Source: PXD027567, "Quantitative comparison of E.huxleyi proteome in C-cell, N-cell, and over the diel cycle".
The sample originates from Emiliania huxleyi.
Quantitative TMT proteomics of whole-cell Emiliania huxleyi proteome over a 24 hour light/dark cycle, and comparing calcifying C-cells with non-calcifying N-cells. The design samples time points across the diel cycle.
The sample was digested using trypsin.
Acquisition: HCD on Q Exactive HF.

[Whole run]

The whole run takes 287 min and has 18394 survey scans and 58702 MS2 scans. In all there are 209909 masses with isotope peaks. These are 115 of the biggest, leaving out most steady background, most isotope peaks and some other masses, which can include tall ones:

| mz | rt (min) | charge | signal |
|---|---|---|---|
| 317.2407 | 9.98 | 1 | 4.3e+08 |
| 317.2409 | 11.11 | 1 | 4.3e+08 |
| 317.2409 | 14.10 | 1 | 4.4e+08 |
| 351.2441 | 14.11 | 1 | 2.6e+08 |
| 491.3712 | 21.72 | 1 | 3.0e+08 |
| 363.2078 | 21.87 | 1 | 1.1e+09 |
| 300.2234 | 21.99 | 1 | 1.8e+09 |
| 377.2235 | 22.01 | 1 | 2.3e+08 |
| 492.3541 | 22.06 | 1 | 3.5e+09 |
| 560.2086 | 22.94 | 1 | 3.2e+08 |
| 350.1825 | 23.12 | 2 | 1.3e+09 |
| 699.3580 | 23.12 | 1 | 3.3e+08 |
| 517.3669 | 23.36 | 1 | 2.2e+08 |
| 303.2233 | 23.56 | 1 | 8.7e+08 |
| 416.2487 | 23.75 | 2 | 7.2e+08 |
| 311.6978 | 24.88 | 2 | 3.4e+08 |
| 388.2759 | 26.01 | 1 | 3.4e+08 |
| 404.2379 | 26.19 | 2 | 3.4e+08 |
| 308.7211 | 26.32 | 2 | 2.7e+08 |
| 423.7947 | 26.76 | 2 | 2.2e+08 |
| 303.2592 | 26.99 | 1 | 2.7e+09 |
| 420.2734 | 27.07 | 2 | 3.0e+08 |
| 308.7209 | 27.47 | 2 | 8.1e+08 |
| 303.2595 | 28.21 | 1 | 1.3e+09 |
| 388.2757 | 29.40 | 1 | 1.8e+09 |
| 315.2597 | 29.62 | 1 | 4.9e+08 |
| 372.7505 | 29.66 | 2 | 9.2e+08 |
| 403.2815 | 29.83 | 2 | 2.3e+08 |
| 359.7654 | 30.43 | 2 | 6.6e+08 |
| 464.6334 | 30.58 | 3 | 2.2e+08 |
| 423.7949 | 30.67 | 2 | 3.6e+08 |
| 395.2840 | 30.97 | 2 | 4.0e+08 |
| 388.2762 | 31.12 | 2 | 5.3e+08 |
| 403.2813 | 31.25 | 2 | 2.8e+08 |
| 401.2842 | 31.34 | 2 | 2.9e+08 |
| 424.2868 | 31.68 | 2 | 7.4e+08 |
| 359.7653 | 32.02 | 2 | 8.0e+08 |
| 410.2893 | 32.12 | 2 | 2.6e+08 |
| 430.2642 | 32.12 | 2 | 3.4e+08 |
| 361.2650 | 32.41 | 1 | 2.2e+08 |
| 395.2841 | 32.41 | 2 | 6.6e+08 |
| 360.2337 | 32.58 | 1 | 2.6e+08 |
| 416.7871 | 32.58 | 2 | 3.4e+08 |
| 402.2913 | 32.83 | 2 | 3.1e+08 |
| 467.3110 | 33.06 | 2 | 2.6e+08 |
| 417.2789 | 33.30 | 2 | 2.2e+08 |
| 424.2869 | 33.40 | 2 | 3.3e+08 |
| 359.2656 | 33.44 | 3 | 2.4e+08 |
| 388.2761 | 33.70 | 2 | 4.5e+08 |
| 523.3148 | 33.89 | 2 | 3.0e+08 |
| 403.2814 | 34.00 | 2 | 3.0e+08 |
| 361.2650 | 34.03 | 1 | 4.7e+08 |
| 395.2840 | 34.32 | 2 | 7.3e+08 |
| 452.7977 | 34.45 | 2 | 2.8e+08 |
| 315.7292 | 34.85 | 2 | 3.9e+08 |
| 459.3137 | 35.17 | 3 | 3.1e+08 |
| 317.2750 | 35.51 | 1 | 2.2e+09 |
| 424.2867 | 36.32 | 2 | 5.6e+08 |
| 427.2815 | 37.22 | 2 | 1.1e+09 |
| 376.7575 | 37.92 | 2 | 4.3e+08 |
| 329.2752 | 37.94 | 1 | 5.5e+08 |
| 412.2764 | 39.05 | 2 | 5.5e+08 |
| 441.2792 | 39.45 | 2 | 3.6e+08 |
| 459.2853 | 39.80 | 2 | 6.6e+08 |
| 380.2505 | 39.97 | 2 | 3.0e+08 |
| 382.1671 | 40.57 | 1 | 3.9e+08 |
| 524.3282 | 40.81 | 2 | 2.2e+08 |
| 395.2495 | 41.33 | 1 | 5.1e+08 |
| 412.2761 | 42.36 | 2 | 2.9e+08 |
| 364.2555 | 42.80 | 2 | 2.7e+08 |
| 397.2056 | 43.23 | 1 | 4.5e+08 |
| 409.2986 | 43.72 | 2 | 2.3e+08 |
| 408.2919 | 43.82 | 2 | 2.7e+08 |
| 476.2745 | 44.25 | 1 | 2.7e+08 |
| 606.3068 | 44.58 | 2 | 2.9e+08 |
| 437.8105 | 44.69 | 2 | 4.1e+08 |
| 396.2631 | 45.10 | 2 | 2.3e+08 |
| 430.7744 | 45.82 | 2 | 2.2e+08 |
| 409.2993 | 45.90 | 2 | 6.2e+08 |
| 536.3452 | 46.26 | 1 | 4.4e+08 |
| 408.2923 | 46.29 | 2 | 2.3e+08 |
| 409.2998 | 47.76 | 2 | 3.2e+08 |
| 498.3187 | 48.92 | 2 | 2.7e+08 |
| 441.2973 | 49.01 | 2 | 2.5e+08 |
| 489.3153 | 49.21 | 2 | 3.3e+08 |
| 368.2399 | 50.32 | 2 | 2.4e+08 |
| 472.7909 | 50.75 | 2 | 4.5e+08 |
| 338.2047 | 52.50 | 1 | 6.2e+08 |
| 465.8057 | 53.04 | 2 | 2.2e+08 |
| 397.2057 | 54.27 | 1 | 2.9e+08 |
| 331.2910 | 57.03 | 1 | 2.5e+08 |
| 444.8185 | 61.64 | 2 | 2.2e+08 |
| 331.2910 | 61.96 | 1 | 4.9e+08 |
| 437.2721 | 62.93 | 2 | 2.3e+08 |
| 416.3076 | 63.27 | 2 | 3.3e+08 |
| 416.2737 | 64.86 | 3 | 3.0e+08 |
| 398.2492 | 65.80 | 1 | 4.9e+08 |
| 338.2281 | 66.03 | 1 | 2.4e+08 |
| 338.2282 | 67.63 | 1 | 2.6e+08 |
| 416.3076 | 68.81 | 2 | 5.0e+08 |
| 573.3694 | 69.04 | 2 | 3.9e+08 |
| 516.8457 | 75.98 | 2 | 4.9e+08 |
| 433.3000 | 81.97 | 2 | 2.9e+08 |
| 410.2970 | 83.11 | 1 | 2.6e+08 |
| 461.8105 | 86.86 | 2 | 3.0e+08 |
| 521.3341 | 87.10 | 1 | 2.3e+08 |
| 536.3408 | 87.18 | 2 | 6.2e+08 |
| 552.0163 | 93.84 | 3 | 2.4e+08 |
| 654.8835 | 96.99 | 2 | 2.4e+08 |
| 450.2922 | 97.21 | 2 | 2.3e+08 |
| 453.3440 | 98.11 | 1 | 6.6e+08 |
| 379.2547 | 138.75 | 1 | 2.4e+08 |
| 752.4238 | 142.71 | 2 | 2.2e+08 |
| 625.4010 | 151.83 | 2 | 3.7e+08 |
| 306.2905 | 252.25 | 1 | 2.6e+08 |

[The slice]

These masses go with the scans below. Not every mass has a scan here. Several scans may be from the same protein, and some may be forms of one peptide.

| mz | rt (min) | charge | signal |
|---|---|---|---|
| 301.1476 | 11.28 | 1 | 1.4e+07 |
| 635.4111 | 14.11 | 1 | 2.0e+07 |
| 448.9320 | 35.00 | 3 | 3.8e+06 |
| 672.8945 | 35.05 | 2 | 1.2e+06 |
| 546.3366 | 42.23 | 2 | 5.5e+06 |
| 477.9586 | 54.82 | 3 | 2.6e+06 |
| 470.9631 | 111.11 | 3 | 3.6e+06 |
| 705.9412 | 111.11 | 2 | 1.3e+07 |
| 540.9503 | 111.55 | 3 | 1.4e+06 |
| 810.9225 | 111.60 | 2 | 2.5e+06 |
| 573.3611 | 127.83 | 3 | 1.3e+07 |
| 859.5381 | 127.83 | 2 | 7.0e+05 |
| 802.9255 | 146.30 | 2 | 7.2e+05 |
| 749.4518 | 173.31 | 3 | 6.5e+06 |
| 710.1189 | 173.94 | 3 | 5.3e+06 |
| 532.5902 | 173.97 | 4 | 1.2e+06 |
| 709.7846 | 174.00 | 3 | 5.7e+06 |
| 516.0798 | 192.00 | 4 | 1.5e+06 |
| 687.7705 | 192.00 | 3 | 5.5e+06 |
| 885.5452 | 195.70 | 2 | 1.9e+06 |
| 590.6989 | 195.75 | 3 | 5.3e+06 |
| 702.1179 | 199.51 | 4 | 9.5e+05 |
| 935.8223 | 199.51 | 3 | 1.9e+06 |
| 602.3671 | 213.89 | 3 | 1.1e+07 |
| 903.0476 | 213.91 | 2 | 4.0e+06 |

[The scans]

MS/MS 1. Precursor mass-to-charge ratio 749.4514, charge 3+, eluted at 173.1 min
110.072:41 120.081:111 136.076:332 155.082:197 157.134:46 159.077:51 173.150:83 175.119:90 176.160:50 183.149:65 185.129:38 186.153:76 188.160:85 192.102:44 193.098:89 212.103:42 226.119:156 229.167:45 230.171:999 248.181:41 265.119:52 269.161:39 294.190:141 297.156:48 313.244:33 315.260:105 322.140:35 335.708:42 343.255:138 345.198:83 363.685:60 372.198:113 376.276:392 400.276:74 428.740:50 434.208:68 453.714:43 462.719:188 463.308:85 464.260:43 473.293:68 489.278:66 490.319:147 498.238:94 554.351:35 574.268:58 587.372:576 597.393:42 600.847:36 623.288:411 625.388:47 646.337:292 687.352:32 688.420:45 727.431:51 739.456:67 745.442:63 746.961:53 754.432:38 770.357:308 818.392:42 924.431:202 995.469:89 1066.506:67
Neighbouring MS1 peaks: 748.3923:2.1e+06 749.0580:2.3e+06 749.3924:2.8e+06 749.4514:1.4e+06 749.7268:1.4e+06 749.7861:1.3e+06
Marked peaks: 376.276 -> y1; 463.308 -> y2; 739.456 -> y4; 746.961 -> y9++; 343.255 -> b1; 400.276 -> b2; 554.351 -> b4; 625.388 -> b5; 754.432 -> b6; 688.420 -> b10-NH3++; 745.442 -> b11-H2O++; 315.260 -> a1; 597.393 -> a5; 136.076 -> Imm-Y; 230.171 -> cleaved tag
Top candidate: [TMT6plex]-LGPGAEPALK[TMT6plex]DYLSK[TMT6plex]
Chance of being right: 90%

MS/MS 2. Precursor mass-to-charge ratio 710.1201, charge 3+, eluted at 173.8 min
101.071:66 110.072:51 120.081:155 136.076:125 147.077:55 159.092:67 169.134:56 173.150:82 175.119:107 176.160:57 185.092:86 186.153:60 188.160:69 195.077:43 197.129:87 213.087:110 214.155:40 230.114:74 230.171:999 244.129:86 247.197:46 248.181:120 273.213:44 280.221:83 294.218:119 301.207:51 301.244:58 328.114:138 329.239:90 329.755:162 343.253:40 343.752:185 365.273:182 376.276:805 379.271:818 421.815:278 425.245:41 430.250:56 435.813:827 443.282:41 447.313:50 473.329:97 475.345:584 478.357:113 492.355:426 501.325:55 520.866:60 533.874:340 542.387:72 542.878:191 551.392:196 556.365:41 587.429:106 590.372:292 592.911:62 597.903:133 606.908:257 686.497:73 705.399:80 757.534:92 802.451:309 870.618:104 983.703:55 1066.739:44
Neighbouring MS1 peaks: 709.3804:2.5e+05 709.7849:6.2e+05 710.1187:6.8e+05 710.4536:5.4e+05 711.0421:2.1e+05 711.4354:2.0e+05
Marked peaks: 376.276 -> y1; 475.345 -> y2; 590.372 -> y3; 705.399 -> y4; 802.451 -> y5; 587.429 -> b1; 294.218 -> b1++; 686.497 -> b2; 343.752 -> b2++; 757.534 -> b3; 379.271 -> b3++; 870.618 -> b4; 435.813 -> b4++; 983.703 -> b5; 492.355 -> b5++; 542.878 -> b6++; 606.908 -> b7++; 1066.739 -> b6-H2O; 533.874 -> b6-H2O++; 597.903 -> b7-H2O++; 185.092 -> internal-PD-CO; 213.087 -> internal-PD; 230.114 -> internal-TQ; 328.114 -> internal-PDD; 101.071 -> Imm-Q; 230.171 -> cleaved tag
Top candidate: [TMT6plex]-K[TMT6plex]VALLTQIPDDVK[TMT6plex] selected as M+1
Chance of being right: 99%

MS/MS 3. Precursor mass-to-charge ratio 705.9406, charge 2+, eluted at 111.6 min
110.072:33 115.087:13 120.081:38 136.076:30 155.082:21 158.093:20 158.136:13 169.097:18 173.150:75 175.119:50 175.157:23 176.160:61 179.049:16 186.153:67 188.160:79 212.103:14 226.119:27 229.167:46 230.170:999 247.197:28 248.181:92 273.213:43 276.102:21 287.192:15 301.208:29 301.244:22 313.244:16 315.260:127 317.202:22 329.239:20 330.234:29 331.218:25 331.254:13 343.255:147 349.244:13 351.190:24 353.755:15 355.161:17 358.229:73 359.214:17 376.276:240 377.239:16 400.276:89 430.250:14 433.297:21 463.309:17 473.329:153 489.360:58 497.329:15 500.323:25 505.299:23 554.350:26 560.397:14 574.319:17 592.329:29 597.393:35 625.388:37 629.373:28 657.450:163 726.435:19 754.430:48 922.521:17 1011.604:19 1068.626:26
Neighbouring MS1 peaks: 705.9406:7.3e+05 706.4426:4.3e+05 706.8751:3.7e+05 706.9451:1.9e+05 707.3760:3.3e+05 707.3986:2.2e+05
Compared with scan 1, the neutral mass is about 835.47 Da lighter. Shared peaks include scan 1's b1, b2, b4, b5, b6 and y1.
Marked peaks: 376.276 -> y1; 489.360 -> y2; 560.397 -> y3; 657.450 -> y4; 1011.604 -> y8; 1068.626 -> y9; 343.255 -> b1; 400.276 -> b2; 497.329 -> b3; 554.350 -> b4; 625.388 -> b5; 754.430 -> b6; 922.521 -> b8; 315.260 -> a1; 597.393 -> a5; 726.435 -> a6; 212.103 -> internal-GPG; 226.119 -> internal-PGA; 355.161 -> internal-PGAE; 230.170 -> cleaved tag
Top candidate: [TMT6plex]-LGPGAEPALK[TMT6plex]
Chance of being right: 99%

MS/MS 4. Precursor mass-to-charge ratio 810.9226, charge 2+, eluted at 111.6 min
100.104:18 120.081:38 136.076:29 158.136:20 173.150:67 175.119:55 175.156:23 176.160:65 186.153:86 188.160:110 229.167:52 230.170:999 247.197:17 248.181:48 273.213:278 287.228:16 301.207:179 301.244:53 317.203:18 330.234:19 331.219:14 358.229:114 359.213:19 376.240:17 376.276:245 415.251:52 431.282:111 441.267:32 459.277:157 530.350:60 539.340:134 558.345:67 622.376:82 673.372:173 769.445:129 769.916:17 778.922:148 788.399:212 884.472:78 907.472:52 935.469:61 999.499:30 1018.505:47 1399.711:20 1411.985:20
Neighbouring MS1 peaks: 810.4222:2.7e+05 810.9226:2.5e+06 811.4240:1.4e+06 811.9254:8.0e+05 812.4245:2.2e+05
Marked peaks: 376.276 -> y1; 539.340 -> y2; 301.207 -> b1; 358.229 -> b2; 459.277 -> b3; 558.345 -> b4; 673.372 -> b5; 788.399 -> b6; 935.469 -> b7; 622.376 -> y3-CH4SO; 769.445 -> y4-CH4SO; 884.472 -> y5-CH4SO; 999.499 -> y6-CH4SO; 441.267 -> b3-H2O; 1018.505 -> b8-CH4SO; 273.213 -> a1; 330.234 -> a2; 431.282 -> a3; 530.350 -> a4; 907.472 -> a7; 778.922 -> precursor-CH4SO++; 120.081 -> Imm-F; 136.076 -> Imm-Y; 230.170 -> cleaved tag
Top candidate: [TMT6plex]-AGTVDDFM[Oxidation]YK[TMT6plex]
Chance of being right: 99%

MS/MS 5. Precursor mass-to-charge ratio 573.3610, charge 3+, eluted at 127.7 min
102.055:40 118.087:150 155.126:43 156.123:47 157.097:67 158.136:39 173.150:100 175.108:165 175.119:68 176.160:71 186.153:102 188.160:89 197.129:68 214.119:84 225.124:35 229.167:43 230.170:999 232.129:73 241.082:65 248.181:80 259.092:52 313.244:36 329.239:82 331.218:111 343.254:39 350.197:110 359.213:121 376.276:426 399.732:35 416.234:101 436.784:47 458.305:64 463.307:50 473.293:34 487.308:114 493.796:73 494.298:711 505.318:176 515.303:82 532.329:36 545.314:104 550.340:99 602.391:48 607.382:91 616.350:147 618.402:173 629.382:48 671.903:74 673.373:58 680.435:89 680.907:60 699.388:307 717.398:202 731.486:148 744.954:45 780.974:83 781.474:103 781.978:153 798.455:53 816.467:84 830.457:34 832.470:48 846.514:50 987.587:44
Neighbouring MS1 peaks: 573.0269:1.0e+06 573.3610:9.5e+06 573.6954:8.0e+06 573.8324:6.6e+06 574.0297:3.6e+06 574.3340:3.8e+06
Marked peaks: 376.276 -> y1; 505.318 -> y2; 618.402 -> y3; 731.486 -> y4; 846.514 -> y5; 602.391 -> y6++; 680.435 -> y8++; 359.213 -> b1; 416.234 -> b2; 515.303 -> b3; 436.784 -> b4++; 987.587 -> b5; 494.298 -> b5++; 607.382 -> b7++; 671.903 -> b8++; 331.218 -> a1; 487.308 -> a3; 629.382 -> internal-GVK[TMT6plex]D; 102.055 -> Imm-E; 230.170 -> cleaved tag
Top candidate: [TMT6plex]-EGVK[TMT6plex]DILEK[TMT6plex]
Chance of being right: 99%

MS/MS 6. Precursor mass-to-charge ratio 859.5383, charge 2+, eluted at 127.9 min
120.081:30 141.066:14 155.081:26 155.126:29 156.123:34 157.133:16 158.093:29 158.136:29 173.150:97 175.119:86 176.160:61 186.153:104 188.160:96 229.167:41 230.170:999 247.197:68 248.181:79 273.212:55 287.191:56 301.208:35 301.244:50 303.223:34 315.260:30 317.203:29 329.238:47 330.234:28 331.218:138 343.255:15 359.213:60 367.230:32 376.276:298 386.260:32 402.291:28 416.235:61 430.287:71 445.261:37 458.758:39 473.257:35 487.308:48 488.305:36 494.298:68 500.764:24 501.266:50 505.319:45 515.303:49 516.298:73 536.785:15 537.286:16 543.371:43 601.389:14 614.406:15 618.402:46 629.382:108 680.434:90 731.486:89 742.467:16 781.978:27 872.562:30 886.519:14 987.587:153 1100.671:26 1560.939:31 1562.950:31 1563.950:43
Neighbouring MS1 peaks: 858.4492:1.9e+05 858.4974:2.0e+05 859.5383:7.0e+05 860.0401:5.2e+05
Same neutral mass as scan 5, in a different charge state and at about the same time. The peaks in common include scan 5's b3, b5, b5++, y1, y2, y3, y4 and y8++.
Marked peaks: 376.276 -> y1; 505.319 -> y2; 618.402 -> y3; 731.486 -> y4; 680.434 -> y8++; 359.213 -> b1; 416.235 -> b2; 515.303 -> b3; 872.562 -> b4; 987.587 -> b5; 494.298 -> b5++; 1100.671 -> b6; 331.218 -> a1; 487.308 -> a3; 629.382 -> internal-GVK[TMT6plex]D; 230.170 -> cleaved tag
Top candidate: [TMT6plex]-EGVK[TMT6plex]DILEK[TMT6plex]
Chance of being right: 99%

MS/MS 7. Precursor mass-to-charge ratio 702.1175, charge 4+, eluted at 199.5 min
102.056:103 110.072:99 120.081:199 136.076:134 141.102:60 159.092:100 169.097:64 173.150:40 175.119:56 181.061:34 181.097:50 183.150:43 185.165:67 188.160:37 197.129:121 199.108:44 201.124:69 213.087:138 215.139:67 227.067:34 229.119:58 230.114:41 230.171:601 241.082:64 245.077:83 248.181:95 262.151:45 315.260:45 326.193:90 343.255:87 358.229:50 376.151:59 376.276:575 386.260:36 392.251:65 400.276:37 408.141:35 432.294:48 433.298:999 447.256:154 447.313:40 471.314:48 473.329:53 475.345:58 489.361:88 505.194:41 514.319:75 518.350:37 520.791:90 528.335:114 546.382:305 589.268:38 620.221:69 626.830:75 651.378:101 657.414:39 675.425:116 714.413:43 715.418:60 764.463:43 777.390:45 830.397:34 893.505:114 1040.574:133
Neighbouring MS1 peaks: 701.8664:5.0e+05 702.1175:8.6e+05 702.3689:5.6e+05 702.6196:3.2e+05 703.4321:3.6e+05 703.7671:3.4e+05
Marked peaks: 376.276 -> y1; 433.298 -> y2; 546.382 -> y3; 675.425 -> y4; 343.255 -> b1; 400.276 -> b2; 514.319 -> b3; 651.378 -> b4; 326.193 -> b4++; 764.463 -> b5; 893.505 -> b6; 447.256 -> b6++; 1040.574 -> b7; 520.791 -> b7++; 626.830 -> b9++; 830.397 -> b12++; 657.414 -> y4-H2O; 315.260 -> a1; 201.124 -> internal-VE-CO; 213.087 -> internal-PD; 227.067 -> internal-ED-H2O; 229.119 -> internal-VE; 245.077 -> internal-ED; 376.151 -> internal-PDY; 408.141 -> internal-DYE; 505.194 -> internal-PDYE; 620.221 -> internal-PDYED; 102.056 -> Imm-E; 110.072 -> Imm-H; 120.081 -> Imm-F; 136.076 -> Imm-Y; 230.171 -> cleaved tag
Top candidate: [TMT6plex]-IGNHIEFPDYEDEELVEIGK[TMT6plex] selected as M+1
Chance of being right: 99%

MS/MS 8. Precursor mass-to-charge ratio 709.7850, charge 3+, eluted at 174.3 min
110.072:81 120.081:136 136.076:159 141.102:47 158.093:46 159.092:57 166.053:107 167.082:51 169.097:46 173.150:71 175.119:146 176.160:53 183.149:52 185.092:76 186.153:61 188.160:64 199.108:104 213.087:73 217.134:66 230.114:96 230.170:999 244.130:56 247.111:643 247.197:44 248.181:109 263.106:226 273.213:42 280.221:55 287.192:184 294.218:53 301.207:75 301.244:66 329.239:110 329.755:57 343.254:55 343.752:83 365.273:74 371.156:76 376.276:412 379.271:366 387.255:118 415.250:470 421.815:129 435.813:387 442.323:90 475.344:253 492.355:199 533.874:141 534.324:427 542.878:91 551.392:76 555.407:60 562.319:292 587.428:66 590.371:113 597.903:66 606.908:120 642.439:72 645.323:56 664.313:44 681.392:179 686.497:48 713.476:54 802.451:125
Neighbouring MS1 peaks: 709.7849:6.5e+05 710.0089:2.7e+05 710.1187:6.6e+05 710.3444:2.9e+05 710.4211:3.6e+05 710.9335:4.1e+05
Marked peaks: 376.276 -> y1; 475.344 -> y2; 590.371 -> y3; 802.451 -> y5; 587.428 -> b1; 294.218 -> b1++; 686.497 -> b2; 343.752 -> b2++; 379.271 -> b3++; 435.813 -> b4++; 492.355 -> b5++; 542.878 -> b6++; 606.908 -> b7++; 533.874 -> b6-H2O++; 597.903 -> b7-H2O++; 230.170 -> cleaved tag
Top candidate: [TMT6plex]-K[TMT6plex]VALLTQIPDDVK[TMT6plex]
Chance of being right: 99%

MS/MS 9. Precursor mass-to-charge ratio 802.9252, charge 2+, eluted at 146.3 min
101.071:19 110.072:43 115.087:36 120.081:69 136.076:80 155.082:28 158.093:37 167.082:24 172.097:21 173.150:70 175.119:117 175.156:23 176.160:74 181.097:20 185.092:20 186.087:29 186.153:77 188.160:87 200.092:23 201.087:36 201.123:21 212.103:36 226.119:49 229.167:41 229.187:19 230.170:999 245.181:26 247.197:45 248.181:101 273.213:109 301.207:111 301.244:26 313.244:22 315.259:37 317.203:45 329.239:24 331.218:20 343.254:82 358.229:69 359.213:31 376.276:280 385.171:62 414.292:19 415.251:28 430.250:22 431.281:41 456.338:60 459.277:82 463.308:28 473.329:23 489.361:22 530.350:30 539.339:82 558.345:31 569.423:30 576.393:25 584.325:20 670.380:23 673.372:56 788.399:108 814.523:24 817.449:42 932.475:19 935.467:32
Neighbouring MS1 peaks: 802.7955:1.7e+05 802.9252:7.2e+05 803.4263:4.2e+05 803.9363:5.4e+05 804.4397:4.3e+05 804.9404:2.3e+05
Compared with scan 4, the neutral mass is about 15.99 Da lighter. Recurring here: scan 4's b2, b3, b4, b5, b6, b7, y1 and y2.
Marked peaks: 376.276 -> y1; 539.339 -> y2; 670.380 -> y3; 817.449 -> y4; 932.475 -> y5; 301.207 -> b1; 358.229 -> b2; 459.277 -> b3; 558.345 -> b4; 673.372 -> b5; 788.399 -> b6; 935.467 -> b7; 273.213 -> a1; 431.281 -> a3; 530.350 -> a4; 120.081 -> Imm-F; 136.076 -> Imm-Y; 230.170 -> cleaved tag
Top candidate: [TMT6plex]-AGTVDDFMYK[TMT6plex]
Chance of being right: 99%

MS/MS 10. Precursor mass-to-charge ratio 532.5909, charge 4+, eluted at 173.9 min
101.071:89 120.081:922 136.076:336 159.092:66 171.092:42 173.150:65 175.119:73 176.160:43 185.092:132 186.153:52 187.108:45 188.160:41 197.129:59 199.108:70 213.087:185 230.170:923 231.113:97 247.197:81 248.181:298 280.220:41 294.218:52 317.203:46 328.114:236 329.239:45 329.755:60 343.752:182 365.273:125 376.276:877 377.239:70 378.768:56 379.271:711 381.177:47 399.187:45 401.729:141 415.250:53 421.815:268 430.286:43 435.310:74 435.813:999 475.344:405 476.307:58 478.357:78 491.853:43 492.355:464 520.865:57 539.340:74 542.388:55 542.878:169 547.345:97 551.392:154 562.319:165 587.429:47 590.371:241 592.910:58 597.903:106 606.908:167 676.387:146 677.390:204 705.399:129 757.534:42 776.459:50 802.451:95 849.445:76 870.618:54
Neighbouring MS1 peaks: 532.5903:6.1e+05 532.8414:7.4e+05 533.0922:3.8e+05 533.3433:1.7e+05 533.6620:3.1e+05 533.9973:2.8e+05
The same neutral mass as scan 8, at another charge and at about the same time. Recurring here: that scan's b4++, b5++, b6++, b7++, y1, y2, y3 and y5.
Marked peaks: 376.276 -> y1; 475.344 -> y2; 590.371 -> y3; 705.399 -> y4; 802.451 -> y5; 401.729 -> y5++; 587.429 -> b1; 294.218 -> b1++; 343.752 -> b2++; 757.534 -> b3; 379.271 -> b3++; 870.618 -> b4; 435.813 -> b4++; 492.355 -> b5++; 542.878 -> b6++; 606.908 -> b7++; 677.390 -> y10-NH3++; 597.903 -> b7-H2O++; 185.092 -> internal-PD-CO; 213.087 -> internal-PD; 328.114 -> internal-PDD; 101.071 -> Imm-Q; 230.170 -> cleaved tag
Top candidate: [TMT6plex]-K[TMT6plex]VALLTQIPDDVK[TMT6plex]
Chance of being right: 99%

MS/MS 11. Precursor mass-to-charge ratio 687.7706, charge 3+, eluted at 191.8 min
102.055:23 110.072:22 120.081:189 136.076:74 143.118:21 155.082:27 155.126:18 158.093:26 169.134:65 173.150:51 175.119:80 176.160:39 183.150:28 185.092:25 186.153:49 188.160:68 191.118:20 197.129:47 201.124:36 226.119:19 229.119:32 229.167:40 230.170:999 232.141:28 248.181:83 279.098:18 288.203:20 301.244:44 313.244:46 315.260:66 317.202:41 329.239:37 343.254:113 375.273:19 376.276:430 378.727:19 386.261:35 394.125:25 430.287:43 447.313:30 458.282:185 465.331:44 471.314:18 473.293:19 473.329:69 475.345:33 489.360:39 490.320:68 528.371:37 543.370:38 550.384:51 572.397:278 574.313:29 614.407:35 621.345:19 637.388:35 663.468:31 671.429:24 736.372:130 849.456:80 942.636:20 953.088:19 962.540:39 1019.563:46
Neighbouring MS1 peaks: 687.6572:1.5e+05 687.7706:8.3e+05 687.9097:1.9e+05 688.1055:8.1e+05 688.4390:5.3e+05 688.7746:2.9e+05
Marked peaks: 376.276 -> y1; 475.345 -> y2; 572.397 -> y3; 465.331 -> y4++; 550.384 -> y6++; 663.468 -> y8++; 343.254 -> b1; 458.282 -> b2; 621.345 -> b3; 736.372 -> b4; 849.456 -> b5; 962.540 -> b6; 1019.563 -> b7; 315.260 -> a1; 430.287 -> a2; 394.125 -> internal-DYD; 528.371 -> internal-GLK[TMT6plex]; 136.076 -> Imm-Y; 230.170 -> cleaved tag
Top candidate: [TMT6plex]-LDYDLIGLK[TMT6plex]PVK[TMT6plex]
Chance of being right: 99%

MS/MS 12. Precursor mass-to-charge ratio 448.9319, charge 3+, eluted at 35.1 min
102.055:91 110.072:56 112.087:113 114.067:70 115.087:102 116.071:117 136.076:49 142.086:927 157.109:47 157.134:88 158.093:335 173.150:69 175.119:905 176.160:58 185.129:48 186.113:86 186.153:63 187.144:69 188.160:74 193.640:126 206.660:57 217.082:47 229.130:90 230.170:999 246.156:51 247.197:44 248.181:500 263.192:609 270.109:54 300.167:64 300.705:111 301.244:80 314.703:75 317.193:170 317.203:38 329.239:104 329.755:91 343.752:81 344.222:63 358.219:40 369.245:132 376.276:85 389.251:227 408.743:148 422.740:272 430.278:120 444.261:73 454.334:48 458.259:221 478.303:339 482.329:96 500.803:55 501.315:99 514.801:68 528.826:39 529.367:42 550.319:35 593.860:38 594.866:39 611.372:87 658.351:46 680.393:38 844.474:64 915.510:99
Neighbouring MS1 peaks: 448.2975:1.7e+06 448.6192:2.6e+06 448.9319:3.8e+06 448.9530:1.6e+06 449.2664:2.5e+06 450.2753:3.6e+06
Marked peaks: 175.119 -> y1; 246.156 -> y2; 317.193 -> y3; 430.278 -> y4; 501.315 -> y5; 193.640 -> b1++; 314.703 -> b3++; 358.219 -> b4++; 844.474 -> b5; 422.740 -> b5++; 915.510 -> b6; 458.259 -> b6++; 514.801 -> b7++; 550.319 -> b8++; 157.109 -> y1-H2O; 158.093 -> y1-NH3; 229.130 -> y2-NH3; 300.167 -> y3-NH3; 482.329 -> b2-NH3; 611.372 -> b3-NH3; 102.055 -> Imm-E; 112.087 -> Imm-R-NH3; 230.170 -> cleaved tag
Top candidate: [TMT6plex]-RLESEAIAAR
Chance of being right: 99%

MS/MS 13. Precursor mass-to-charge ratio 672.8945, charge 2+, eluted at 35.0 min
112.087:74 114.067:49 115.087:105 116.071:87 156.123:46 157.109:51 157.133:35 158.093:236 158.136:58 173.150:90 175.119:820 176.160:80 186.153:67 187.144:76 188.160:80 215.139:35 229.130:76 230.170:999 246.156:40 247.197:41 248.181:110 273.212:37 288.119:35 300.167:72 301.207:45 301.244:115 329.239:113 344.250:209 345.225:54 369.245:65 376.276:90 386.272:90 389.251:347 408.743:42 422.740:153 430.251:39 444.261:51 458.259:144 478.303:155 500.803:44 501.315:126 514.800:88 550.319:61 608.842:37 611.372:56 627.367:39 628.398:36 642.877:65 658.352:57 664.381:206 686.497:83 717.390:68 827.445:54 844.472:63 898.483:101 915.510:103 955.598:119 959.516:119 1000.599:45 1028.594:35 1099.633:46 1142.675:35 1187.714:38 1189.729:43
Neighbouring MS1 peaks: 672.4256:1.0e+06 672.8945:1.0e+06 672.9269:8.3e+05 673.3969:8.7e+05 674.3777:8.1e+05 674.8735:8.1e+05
The same neutral mass as scan 12, at another charge and at about the same time. Recurring here: that scan's b5++, b6, b6++, b7++, b8++, y1, y2 and y5.
Marked peaks: 175.119 -> y1; 246.156 -> y2; 501.315 -> y5; 717.390 -> y7; 959.516 -> y9; 386.272 -> b1; 628.398 -> b3; 844.472 -> b5; 422.740 -> b5++; 915.510 -> b6; 458.259 -> b6++; 1028.594 -> b7; 514.800 -> b7++; 1099.633 -> b8; 550.319 -> b8++; 157.109 -> y1-H2O; 158.093 -> y1-NH3; 229.130 -> y2-NH3; 300.167 -> y3-NH3; 611.372 -> b3-NH3; 827.445 -> b5-NH3; 898.483 -> b6-NH3; 1000.599 -> a7; 664.381 -> precursor-NH3++; 288.119 -> internal-SEA; 112.087 -> Imm-R-NH3; 230.170 -> cleaved tag
Top candidate: [TMT6plex]-RLESEAIAAR
Chance of being right: 99%

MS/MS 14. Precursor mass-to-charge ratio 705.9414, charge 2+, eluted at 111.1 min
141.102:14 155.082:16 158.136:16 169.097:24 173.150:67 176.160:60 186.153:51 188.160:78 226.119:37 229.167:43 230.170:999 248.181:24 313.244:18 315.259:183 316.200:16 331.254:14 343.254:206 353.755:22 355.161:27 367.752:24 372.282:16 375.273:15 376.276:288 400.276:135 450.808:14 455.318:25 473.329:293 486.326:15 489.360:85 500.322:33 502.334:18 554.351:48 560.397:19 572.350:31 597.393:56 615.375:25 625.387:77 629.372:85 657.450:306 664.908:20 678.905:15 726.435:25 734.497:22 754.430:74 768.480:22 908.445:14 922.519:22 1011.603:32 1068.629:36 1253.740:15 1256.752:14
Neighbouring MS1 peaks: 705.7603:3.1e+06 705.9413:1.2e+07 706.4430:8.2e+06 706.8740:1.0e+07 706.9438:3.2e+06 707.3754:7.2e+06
The same precursor as scan 3. The peaks in common include scan 3's b6, b8, y1, y2, y3, y4, y8 and y9.
Marked peaks: 376.276 -> y1; 489.360 -> y2; 560.397 -> y3; 657.450 -> y4; 1011.603 -> y8; 1068.629 -> y9; 343.254 -> b1; 400.276 -> b2; 554.351 -> b4; 625.387 -> b5; 754.430 -> b6; 922.519 -> b8; 768.480 -> y5-H2O; 315.259 -> a1; 372.282 -> a2; 597.393 -> a5; 726.435 -> a6; 141.102 -> internal-PA-CO; 155.082 -> internal-GP; 169.097 -> internal-PA; 226.119 -> internal-PGA; 355.161 -> internal-PGAE; 230.170 -> cleaved tag
Top candidate: [TMT6plex]-LGPGAEPALK[TMT6plex]
Chance of being right: 99%

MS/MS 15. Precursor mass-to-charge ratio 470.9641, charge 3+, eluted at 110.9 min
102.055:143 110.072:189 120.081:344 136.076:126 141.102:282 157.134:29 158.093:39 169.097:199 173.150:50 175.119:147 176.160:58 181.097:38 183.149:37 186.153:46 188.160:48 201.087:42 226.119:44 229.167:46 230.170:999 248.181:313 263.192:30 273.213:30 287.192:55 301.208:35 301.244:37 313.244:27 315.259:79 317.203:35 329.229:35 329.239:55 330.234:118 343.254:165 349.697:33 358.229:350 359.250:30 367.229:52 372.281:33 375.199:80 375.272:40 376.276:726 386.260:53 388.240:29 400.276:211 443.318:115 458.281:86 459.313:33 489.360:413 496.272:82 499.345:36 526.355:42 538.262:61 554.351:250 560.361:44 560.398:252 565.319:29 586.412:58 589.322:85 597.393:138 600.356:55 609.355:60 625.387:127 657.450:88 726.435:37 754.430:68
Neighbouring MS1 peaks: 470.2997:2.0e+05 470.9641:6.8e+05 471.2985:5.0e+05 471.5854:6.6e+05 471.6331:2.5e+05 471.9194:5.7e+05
The same neutral mass as scan 14, in a different charge state and at about the same time. The peaks in common include scan 14's b2, b4, b5, b6, y1, y2, y3 and y4.
Marked peaks: 376.276 -> y1; 489.360 -> y2; 560.398 -> y3; 657.450 -> y4; 329.229 -> y4++; 343.254 -> b1; 400.276 -> b2; 554.351 -> b4; 625.387 -> b5; 754.430 -> b6; 359.250 -> y1-NH3; 315.259 -> a1; 372.281 -> a2; 526.355 -> a4; 597.393 -> a5; 726.435 -> a6; 226.119 -> internal-PGA; 102.055 -> Imm-E; 230.170 -> cleaved tag
Top candidate: [TMT6plex]-LGPGAEPALK[TMT6plex]
Chance of being right: 99%

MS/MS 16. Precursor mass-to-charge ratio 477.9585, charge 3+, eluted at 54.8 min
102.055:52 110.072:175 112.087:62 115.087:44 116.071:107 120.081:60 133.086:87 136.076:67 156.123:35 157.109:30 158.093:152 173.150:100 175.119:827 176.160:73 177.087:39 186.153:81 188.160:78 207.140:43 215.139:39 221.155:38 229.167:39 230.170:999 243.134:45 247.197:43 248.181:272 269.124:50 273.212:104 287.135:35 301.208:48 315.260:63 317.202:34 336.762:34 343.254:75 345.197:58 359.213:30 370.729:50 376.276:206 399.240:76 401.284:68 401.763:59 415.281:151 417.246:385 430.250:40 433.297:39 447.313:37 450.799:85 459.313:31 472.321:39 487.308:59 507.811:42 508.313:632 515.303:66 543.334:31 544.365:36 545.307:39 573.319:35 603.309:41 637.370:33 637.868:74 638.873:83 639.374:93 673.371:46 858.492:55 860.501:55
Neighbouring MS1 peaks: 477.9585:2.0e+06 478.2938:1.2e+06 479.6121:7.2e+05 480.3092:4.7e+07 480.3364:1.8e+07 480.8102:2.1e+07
Marked peaks: 175.119 -> y1; 417.246 -> y3; 603.309 -> y5; 545.307 -> y7++; 343.254 -> b1; 415.281 -> b3++; 450.799 -> b4++; 508.313 -> b5++; 157.109 -> y1-H2O; 158.093 -> y1-NH3; 287.135 -> y2-NH3; 399.240 -> y3-H2O; 315.260 -> a1; 673.371 -> internal-K[TMT6plex]EAD; 102.055 -> Imm-E; 112.087 -> Imm-R-NH3; 230.170 -> cleaved tag
Top candidate: [TMT6plex]-LK[TMT6plex]EADIER
Chance of being right: 95%

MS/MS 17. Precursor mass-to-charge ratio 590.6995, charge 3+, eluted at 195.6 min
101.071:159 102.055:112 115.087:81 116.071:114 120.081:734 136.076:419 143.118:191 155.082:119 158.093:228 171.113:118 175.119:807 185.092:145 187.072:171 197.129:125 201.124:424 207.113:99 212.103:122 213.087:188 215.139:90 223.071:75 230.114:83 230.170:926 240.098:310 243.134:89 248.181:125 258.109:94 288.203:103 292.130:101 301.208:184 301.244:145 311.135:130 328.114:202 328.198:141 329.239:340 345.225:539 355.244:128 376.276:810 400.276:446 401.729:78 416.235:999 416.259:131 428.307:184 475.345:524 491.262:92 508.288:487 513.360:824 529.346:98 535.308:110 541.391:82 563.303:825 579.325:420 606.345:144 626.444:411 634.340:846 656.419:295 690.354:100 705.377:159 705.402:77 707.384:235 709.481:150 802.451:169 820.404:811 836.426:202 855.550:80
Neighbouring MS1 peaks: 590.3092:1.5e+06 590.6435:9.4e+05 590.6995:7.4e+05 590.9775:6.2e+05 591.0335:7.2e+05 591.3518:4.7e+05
Against scan 8, the neutral mass is about 357.26 Da lighter. Shared peaks include scan 8's y1, y2 and y5. Shifted by that mass: scan 8's b2 to 329.239 (b1 here).
Marked peaks: 376.276 -> y1; 475.345 -> y2; 705.402 -> y4; 802.451 -> y5; 401.729 -> y5++; 329.239 -> b1; 400.276 -> b2; 513.360 -> b3; 626.444 -> b4; 855.550 -> b6; 709.481 -> b5-H2O; 301.244 -> a1; 328.114 -> internal-PDD; 101.071 -> Imm-Q; 230.170 -> cleaved tag
Top candidate: [TMT6plex]-VALLTQIPDDVK[TMT6plex]
Chance of being right: 99%

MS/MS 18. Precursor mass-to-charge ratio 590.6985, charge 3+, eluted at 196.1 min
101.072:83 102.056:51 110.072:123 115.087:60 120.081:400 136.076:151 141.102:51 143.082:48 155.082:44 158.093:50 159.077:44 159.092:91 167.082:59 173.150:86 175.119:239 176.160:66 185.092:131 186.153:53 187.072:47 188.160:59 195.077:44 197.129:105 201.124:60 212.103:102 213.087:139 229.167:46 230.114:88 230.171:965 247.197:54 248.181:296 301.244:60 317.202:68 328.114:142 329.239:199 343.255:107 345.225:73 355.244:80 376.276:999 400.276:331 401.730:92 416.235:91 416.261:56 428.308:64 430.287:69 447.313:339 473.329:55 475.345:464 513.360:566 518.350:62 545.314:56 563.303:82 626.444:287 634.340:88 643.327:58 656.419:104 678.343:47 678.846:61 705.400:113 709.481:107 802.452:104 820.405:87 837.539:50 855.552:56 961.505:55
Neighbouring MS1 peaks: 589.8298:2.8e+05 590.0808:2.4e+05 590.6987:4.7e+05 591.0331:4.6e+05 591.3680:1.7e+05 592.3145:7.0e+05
Same precursor as scan 17. Recurring here: scan 17's b3, b4, b6, y1, y2, y4, y5 and y5++.
Marked peaks: 376.276 -> y1; 475.345 -> y2; 705.400 -> y4; 802.452 -> y5; 401.730 -> y5++; 329.239 -> b1; 400.276 -> b2; 513.360 -> b3; 626.444 -> b4; 855.552 -> b6; 709.481 -> b5-H2O; 837.539 -> b6-H2O; 301.244 -> a1; 328.114 -> internal-PDD; 101.072 -> Imm-Q; 230.171 -> cleaved tag
Top candidate: [TMT6plex]-VALLTQIPDDVK[TMT6plex]
Chance of being right: 99%

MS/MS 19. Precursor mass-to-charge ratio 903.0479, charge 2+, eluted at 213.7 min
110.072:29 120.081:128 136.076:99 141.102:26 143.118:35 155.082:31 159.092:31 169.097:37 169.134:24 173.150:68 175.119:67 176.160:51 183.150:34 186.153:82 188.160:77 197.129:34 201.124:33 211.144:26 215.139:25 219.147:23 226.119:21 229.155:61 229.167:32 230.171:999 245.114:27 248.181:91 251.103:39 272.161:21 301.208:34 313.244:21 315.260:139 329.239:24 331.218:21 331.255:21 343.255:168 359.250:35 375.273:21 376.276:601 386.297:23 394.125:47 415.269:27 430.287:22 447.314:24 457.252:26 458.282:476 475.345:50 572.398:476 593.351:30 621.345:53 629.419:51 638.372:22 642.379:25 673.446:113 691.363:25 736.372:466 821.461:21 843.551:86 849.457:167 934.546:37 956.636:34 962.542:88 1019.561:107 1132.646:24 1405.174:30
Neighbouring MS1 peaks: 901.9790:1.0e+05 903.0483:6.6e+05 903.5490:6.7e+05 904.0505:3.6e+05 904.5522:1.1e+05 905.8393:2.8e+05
Marked peaks: 376.276 -> y1; 475.345 -> y2; 572.398 -> y3; 673.446 -> y4; 843.551 -> y6; 956.636 -> y7; 343.255 -> b1; 458.282 -> b2; 621.345 -> b3; 736.372 -> b4; 849.457 -> b5; 962.542 -> b6; 1019.561 -> b7; 1132.646 -> b8; 359.250 -> y1-NH3; 315.260 -> a1; 430.287 -> a2; 593.351 -> a3; 821.461 -> a5; 934.546 -> a6; 169.134 -> internal-PV-CO; 197.129 -> internal-PV; 215.139 -> internal-LT; 272.161 -> internal-GLT; 394.125 -> internal-DYD; 136.076 -> Imm-Y; 230.171 -> cleaved tag
Top candidate: [TMT6plex]-LDYDLIGLTPVK[TMT6plex]
Chance of being right: 99%

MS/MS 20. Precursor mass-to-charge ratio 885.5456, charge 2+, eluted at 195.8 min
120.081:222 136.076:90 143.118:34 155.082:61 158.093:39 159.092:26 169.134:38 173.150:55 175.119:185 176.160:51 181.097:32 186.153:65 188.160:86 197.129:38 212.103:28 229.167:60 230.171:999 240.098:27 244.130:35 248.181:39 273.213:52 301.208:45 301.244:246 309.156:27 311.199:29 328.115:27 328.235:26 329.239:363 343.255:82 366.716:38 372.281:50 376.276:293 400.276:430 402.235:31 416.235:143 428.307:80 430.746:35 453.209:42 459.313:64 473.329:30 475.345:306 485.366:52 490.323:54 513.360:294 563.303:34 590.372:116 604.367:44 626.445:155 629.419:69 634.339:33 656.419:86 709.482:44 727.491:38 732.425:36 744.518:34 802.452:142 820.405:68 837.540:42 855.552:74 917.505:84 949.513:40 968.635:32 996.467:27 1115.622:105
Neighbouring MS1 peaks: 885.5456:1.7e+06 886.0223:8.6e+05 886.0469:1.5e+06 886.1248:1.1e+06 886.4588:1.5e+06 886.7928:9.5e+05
The same neutral mass as scan 17, at another charge and at about the same time. Shared peaks include scan 17's b1, b2, b3, b4, b6, y1, y2 and y5.
Marked peaks: 376.276 -> y1; 475.345 -> y2; 590.372 -> y3; 802.452 -> y5; 329.239 -> b1; 400.276 -> b2; 513.360 -> b3; 626.445 -> b4; 727.491 -> b5; 855.552 -> b6; 968.635 -> b7; 709.482 -> b5-H2O; 837.540 -> b6-H2O; 301.244 -> a1; 372.281 -> a2; 485.366 -> a3; 328.115 -> internal-PDD; 230.171 -> cleaved tag
Top candidate: [TMT6plex]-VALLTQIPDDVK[TMT6plex]
Chance of being right: 99%

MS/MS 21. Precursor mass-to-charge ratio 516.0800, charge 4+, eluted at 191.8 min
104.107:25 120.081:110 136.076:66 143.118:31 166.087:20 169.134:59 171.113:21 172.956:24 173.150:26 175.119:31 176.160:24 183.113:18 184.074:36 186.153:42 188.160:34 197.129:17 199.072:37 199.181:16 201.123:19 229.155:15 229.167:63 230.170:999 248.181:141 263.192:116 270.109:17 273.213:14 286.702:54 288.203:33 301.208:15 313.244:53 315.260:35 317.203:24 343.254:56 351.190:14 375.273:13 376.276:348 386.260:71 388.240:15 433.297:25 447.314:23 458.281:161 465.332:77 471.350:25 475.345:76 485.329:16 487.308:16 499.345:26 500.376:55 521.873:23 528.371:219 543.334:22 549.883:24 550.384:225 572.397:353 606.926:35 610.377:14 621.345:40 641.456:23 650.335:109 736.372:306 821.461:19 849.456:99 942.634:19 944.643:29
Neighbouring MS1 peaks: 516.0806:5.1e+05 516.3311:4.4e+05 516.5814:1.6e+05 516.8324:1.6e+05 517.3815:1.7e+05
The same neutral mass as scan 11, at another charge and at about the same time. The peaks in common include that scan's b3, b4, b5, y1, y2, y3, y4++ and y6++.
Marked peaks: 376.276 -> y1; 475.345 -> y2; 572.397 -> y3; 286.702 -> y3++; 465.332 -> y4++; 521.873 -> y5++; 550.384 -> y6++; 606.926 -> y7++; 343.254 -> b1; 458.281 -> b2; 621.345 -> b3; 736.372 -> b4; 849.456 -> b5; 315.260 -> a1; 821.461 -> a5; 143.118 -> internal-IG-CO; 169.134 -> internal-PV-CO; 171.113 -> internal-IG; 197.129 -> internal-PV; 471.350 -> internal-LK[TMT6plex]; 528.371 -> internal-GLK[TMT6plex]; 641.456 -> internal-IGLK[TMT6plex]; 136.076 -> Imm-Y; 230.170 -> cleaved tag
Top candidate: [TMT6plex]-LDYDLIGLK[TMT6plex]PVK[TMT6plex]
Chance of being right: 99%

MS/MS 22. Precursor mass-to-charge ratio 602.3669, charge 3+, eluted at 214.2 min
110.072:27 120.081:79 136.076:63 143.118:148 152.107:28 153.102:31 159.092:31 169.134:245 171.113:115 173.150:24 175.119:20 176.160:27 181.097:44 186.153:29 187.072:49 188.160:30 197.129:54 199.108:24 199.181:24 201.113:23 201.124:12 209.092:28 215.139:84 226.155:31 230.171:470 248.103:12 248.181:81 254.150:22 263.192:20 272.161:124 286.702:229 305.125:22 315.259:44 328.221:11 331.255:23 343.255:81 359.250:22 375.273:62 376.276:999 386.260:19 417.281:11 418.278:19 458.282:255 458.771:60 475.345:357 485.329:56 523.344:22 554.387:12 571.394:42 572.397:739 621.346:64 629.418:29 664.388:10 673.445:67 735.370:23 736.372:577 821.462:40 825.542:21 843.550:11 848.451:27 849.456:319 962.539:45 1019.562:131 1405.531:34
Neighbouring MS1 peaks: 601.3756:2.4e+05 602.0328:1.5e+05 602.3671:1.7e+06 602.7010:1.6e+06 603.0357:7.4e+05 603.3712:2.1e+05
Same neutral mass as scan 19, at another charge and at about the same time. Shared peaks include that scan's b5, b6, b7, y1, y2, y3, y4 and y6.
Marked peaks: 376.276 -> y1; 475.345 -> y2; 572.397 -> y3; 286.702 -> y3++; 673.445 -> y4; 843.550 -> y6; 343.255 -> b1; 458.282 -> b2; 621.346 -> b3; 736.372 -> b4; 849.456 -> b5; 962.539 -> b6; 1019.562 -> b7; 359.250 -> y1-NH3; 554.387 -> y3-H2O; 328.221 -> y4-H2O++; 825.542 -> y6-H2O; 315.259 -> a1; 821.462 -> a5; 143.118 -> internal-IG-CO; 169.134 -> internal-PV-CO; 171.113 -> internal-IG; 181.097 -> internal-TP-H2O; 197.129 -> internal-PV; 199.108 -> internal-TP; 215.139 -> internal-LT; 254.150 -> internal-GLT-H2O; 272.161 -> internal-GLT; 136.076 -> Imm-Y; 230.171 -> cleaved tag
Top candidate: [TMT6plex]-LDYDLIGLTPVK[TMT6plex]
Chance of being right: 99%

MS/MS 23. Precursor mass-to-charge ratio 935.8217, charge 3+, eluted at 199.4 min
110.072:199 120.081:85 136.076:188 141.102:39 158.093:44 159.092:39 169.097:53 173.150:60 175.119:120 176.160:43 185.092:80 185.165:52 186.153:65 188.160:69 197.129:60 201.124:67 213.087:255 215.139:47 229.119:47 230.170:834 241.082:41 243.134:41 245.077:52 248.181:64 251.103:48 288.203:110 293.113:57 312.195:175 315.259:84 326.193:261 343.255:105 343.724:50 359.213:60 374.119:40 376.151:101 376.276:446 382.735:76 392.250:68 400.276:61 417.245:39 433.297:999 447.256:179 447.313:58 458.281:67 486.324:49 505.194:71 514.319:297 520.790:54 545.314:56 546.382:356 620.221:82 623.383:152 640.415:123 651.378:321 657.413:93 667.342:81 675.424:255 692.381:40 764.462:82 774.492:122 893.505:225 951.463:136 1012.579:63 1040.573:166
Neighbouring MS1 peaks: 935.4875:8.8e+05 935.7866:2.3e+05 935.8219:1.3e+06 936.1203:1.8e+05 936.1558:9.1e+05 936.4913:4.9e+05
Marked peaks: 376.276 -> y1; 433.297 -> y2; 546.382 -> y3; 675.424 -> y4; 774.492 -> y5; 343.255 -> b1; 400.276 -> b2; 514.319 -> b3; 651.378 -> b4; 326.193 -> b4++; 764.462 -> b5; 382.735 -> b5++; 893.505 -> b6; 447.256 -> b6++; 1040.573 -> b7; 520.790 -> b7++; 657.413 -> y4-H2O; 315.259 -> a1; 486.324 -> a3; 623.383 -> a4; 1012.579 -> a7; 185.092 -> internal-PD-CO; 201.124 -> internal-VE-CO; 213.087 -> internal-PD; 215.139 -> internal-IE-CO; 229.119 -> internal-VE; 243.134 -> internal-IE; 245.077 -> internal-ED; 293.113 -> internal-YE; 374.119 -> internal-EDE; 376.151 -> internal-PDY; 505.194 -> internal-PDYE; 620.221 -> internal-PDYED; 110.072 -> Imm-H; 120.081 -> Imm-F; 136.076 -> Imm-Y; 230.170 -> cleaved tag
Top candidate: [TMT6plex]-IGNHIEFPDYEDEELVEIGK[TMT6plex] selected as M+1
Chance of being right: 99%

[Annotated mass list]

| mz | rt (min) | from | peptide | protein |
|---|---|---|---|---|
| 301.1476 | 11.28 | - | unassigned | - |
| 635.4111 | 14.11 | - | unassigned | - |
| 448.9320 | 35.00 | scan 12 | [TMT6plex]-RLESEAIAAR | AAA+ ATPase domain-containing protein (R1EWL5) |
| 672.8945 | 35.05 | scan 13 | [TMT6plex]-RLESEAIAAR | AAA+ ATPase domain-containing protein (R1EWL5) |
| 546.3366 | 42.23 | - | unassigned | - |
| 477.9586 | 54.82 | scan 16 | [TMT6plex]-LK[TMT6plex]EADIER | AAA+ ATPase domain-containing protein (R1EWL5) |
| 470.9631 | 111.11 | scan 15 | [TMT6plex]-LGPGAEPALK[TMT6plex] | a variant or close relative of AAA+ ATPase domain-containing protein (R1EWL5) |
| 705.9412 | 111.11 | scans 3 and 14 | [TMT6plex]-LGPGAEPALK[TMT6plex] | a variant or close relative of AAA+ ATPase domain-containing protein (R1EWL5) |
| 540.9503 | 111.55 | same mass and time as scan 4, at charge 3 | [TMT6plex]-AGTVDDFM[Oxidation]YK[TMT6plex] | AAA+ ATPase domain-containing protein (R1EWL5) |
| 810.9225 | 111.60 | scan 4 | [TMT6plex]-AGTVDDFM[Oxidation]YK[TMT6plex] | AAA+ ATPase domain-containing protein (R1EWL5) |
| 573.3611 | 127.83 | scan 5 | [TMT6plex]-EGVK[TMT6plex]DILEK[TMT6plex] | AAA+ ATPase domain-containing protein (R1EWL5) |
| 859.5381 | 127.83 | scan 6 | [TMT6plex]-EGVK[TMT6plex]DILEK[TMT6plex] | AAA+ ATPase domain-containing protein (R1EWL5) |
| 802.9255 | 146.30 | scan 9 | [TMT6plex]-AGTVDDFMYK[TMT6plex] | AAA+ ATPase domain-containing protein (R1EWL5) |
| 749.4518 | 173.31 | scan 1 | [TMT6plex]-LGPGAEPALK[TMT6plex]DYLSK[TMT6plex] | a variant or close relative of AAA+ ATPase domain-containing protein (R1EWL5) |
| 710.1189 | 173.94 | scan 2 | [TMT6plex]-K[TMT6plex]VALLTQIPDDVK[TMT6plex] selected as M+1 | AAA+ ATPase domain-containing protein (R1EWL5) |
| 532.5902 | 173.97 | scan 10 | [TMT6plex]-K[TMT6plex]VALLTQIPDDVK[TMT6plex] | AAA+ ATPase domain-containing protein (R1EWL5) |
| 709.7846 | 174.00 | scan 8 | [TMT6plex]-K[TMT6plex]VALLTQIPDDVK[TMT6plex] | AAA+ ATPase domain-containing protein (R1EWL5) |
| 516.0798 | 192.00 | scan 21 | [TMT6plex]-LDYDLIGLK[TMT6plex]PVK[TMT6plex] | a variant or close relative of AAA+ ATPase domain-containing protein (R1EWL5) |
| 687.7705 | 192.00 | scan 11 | [TMT6plex]-LDYDLIGLK[TMT6plex]PVK[TMT6plex] | a variant or close relative of AAA+ ATPase domain-containing protein (R1EWL5) |
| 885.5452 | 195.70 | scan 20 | [TMT6plex]-VALLTQIPDDVK[TMT6plex] | AAA+ ATPase domain-containing protein (R1EWL5) |
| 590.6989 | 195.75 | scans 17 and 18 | [TMT6plex]-VALLTQIPDDVK[TMT6plex] | AAA+ ATPase domain-containing protein (R1EWL5) |
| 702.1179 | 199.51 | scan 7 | [TMT6plex]-IGNHIEFPDYEDEELVEIGK[TMT6plex] selected as M+1 | a variant or close relative of AAA+ ATPase domain-containing protein (R1EWL5) |
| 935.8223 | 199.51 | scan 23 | [TMT6plex]-IGNHIEFPDYEDEELVEIGK[TMT6plex] selected as M+1 | a variant or close relative of AAA+ ATPase domain-containing protein (R1EWL5) |
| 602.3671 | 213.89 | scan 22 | [TMT6plex]-LDYDLIGLTPVK[TMT6plex] | AAA+ ATPase domain-containing protein (R1EWL5) |
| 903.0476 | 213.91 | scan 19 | [TMT6plex]-LDYDLIGLTPVK[TMT6plex] | AAA+ ATPase domain-containing protein (R1EWL5) |

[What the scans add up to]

- Scans 1, 2, 3, 4, 5, 6, 7, 8, 9, 10, 11, 12, 13, 14, 15, 16, 17, 18, 19, 20, 21, 22 and 23: 11 peptides of AAA+ ATPase domain-containing protein (EMIHUDRAFT_468866, R1EWL5) or of its close relatives.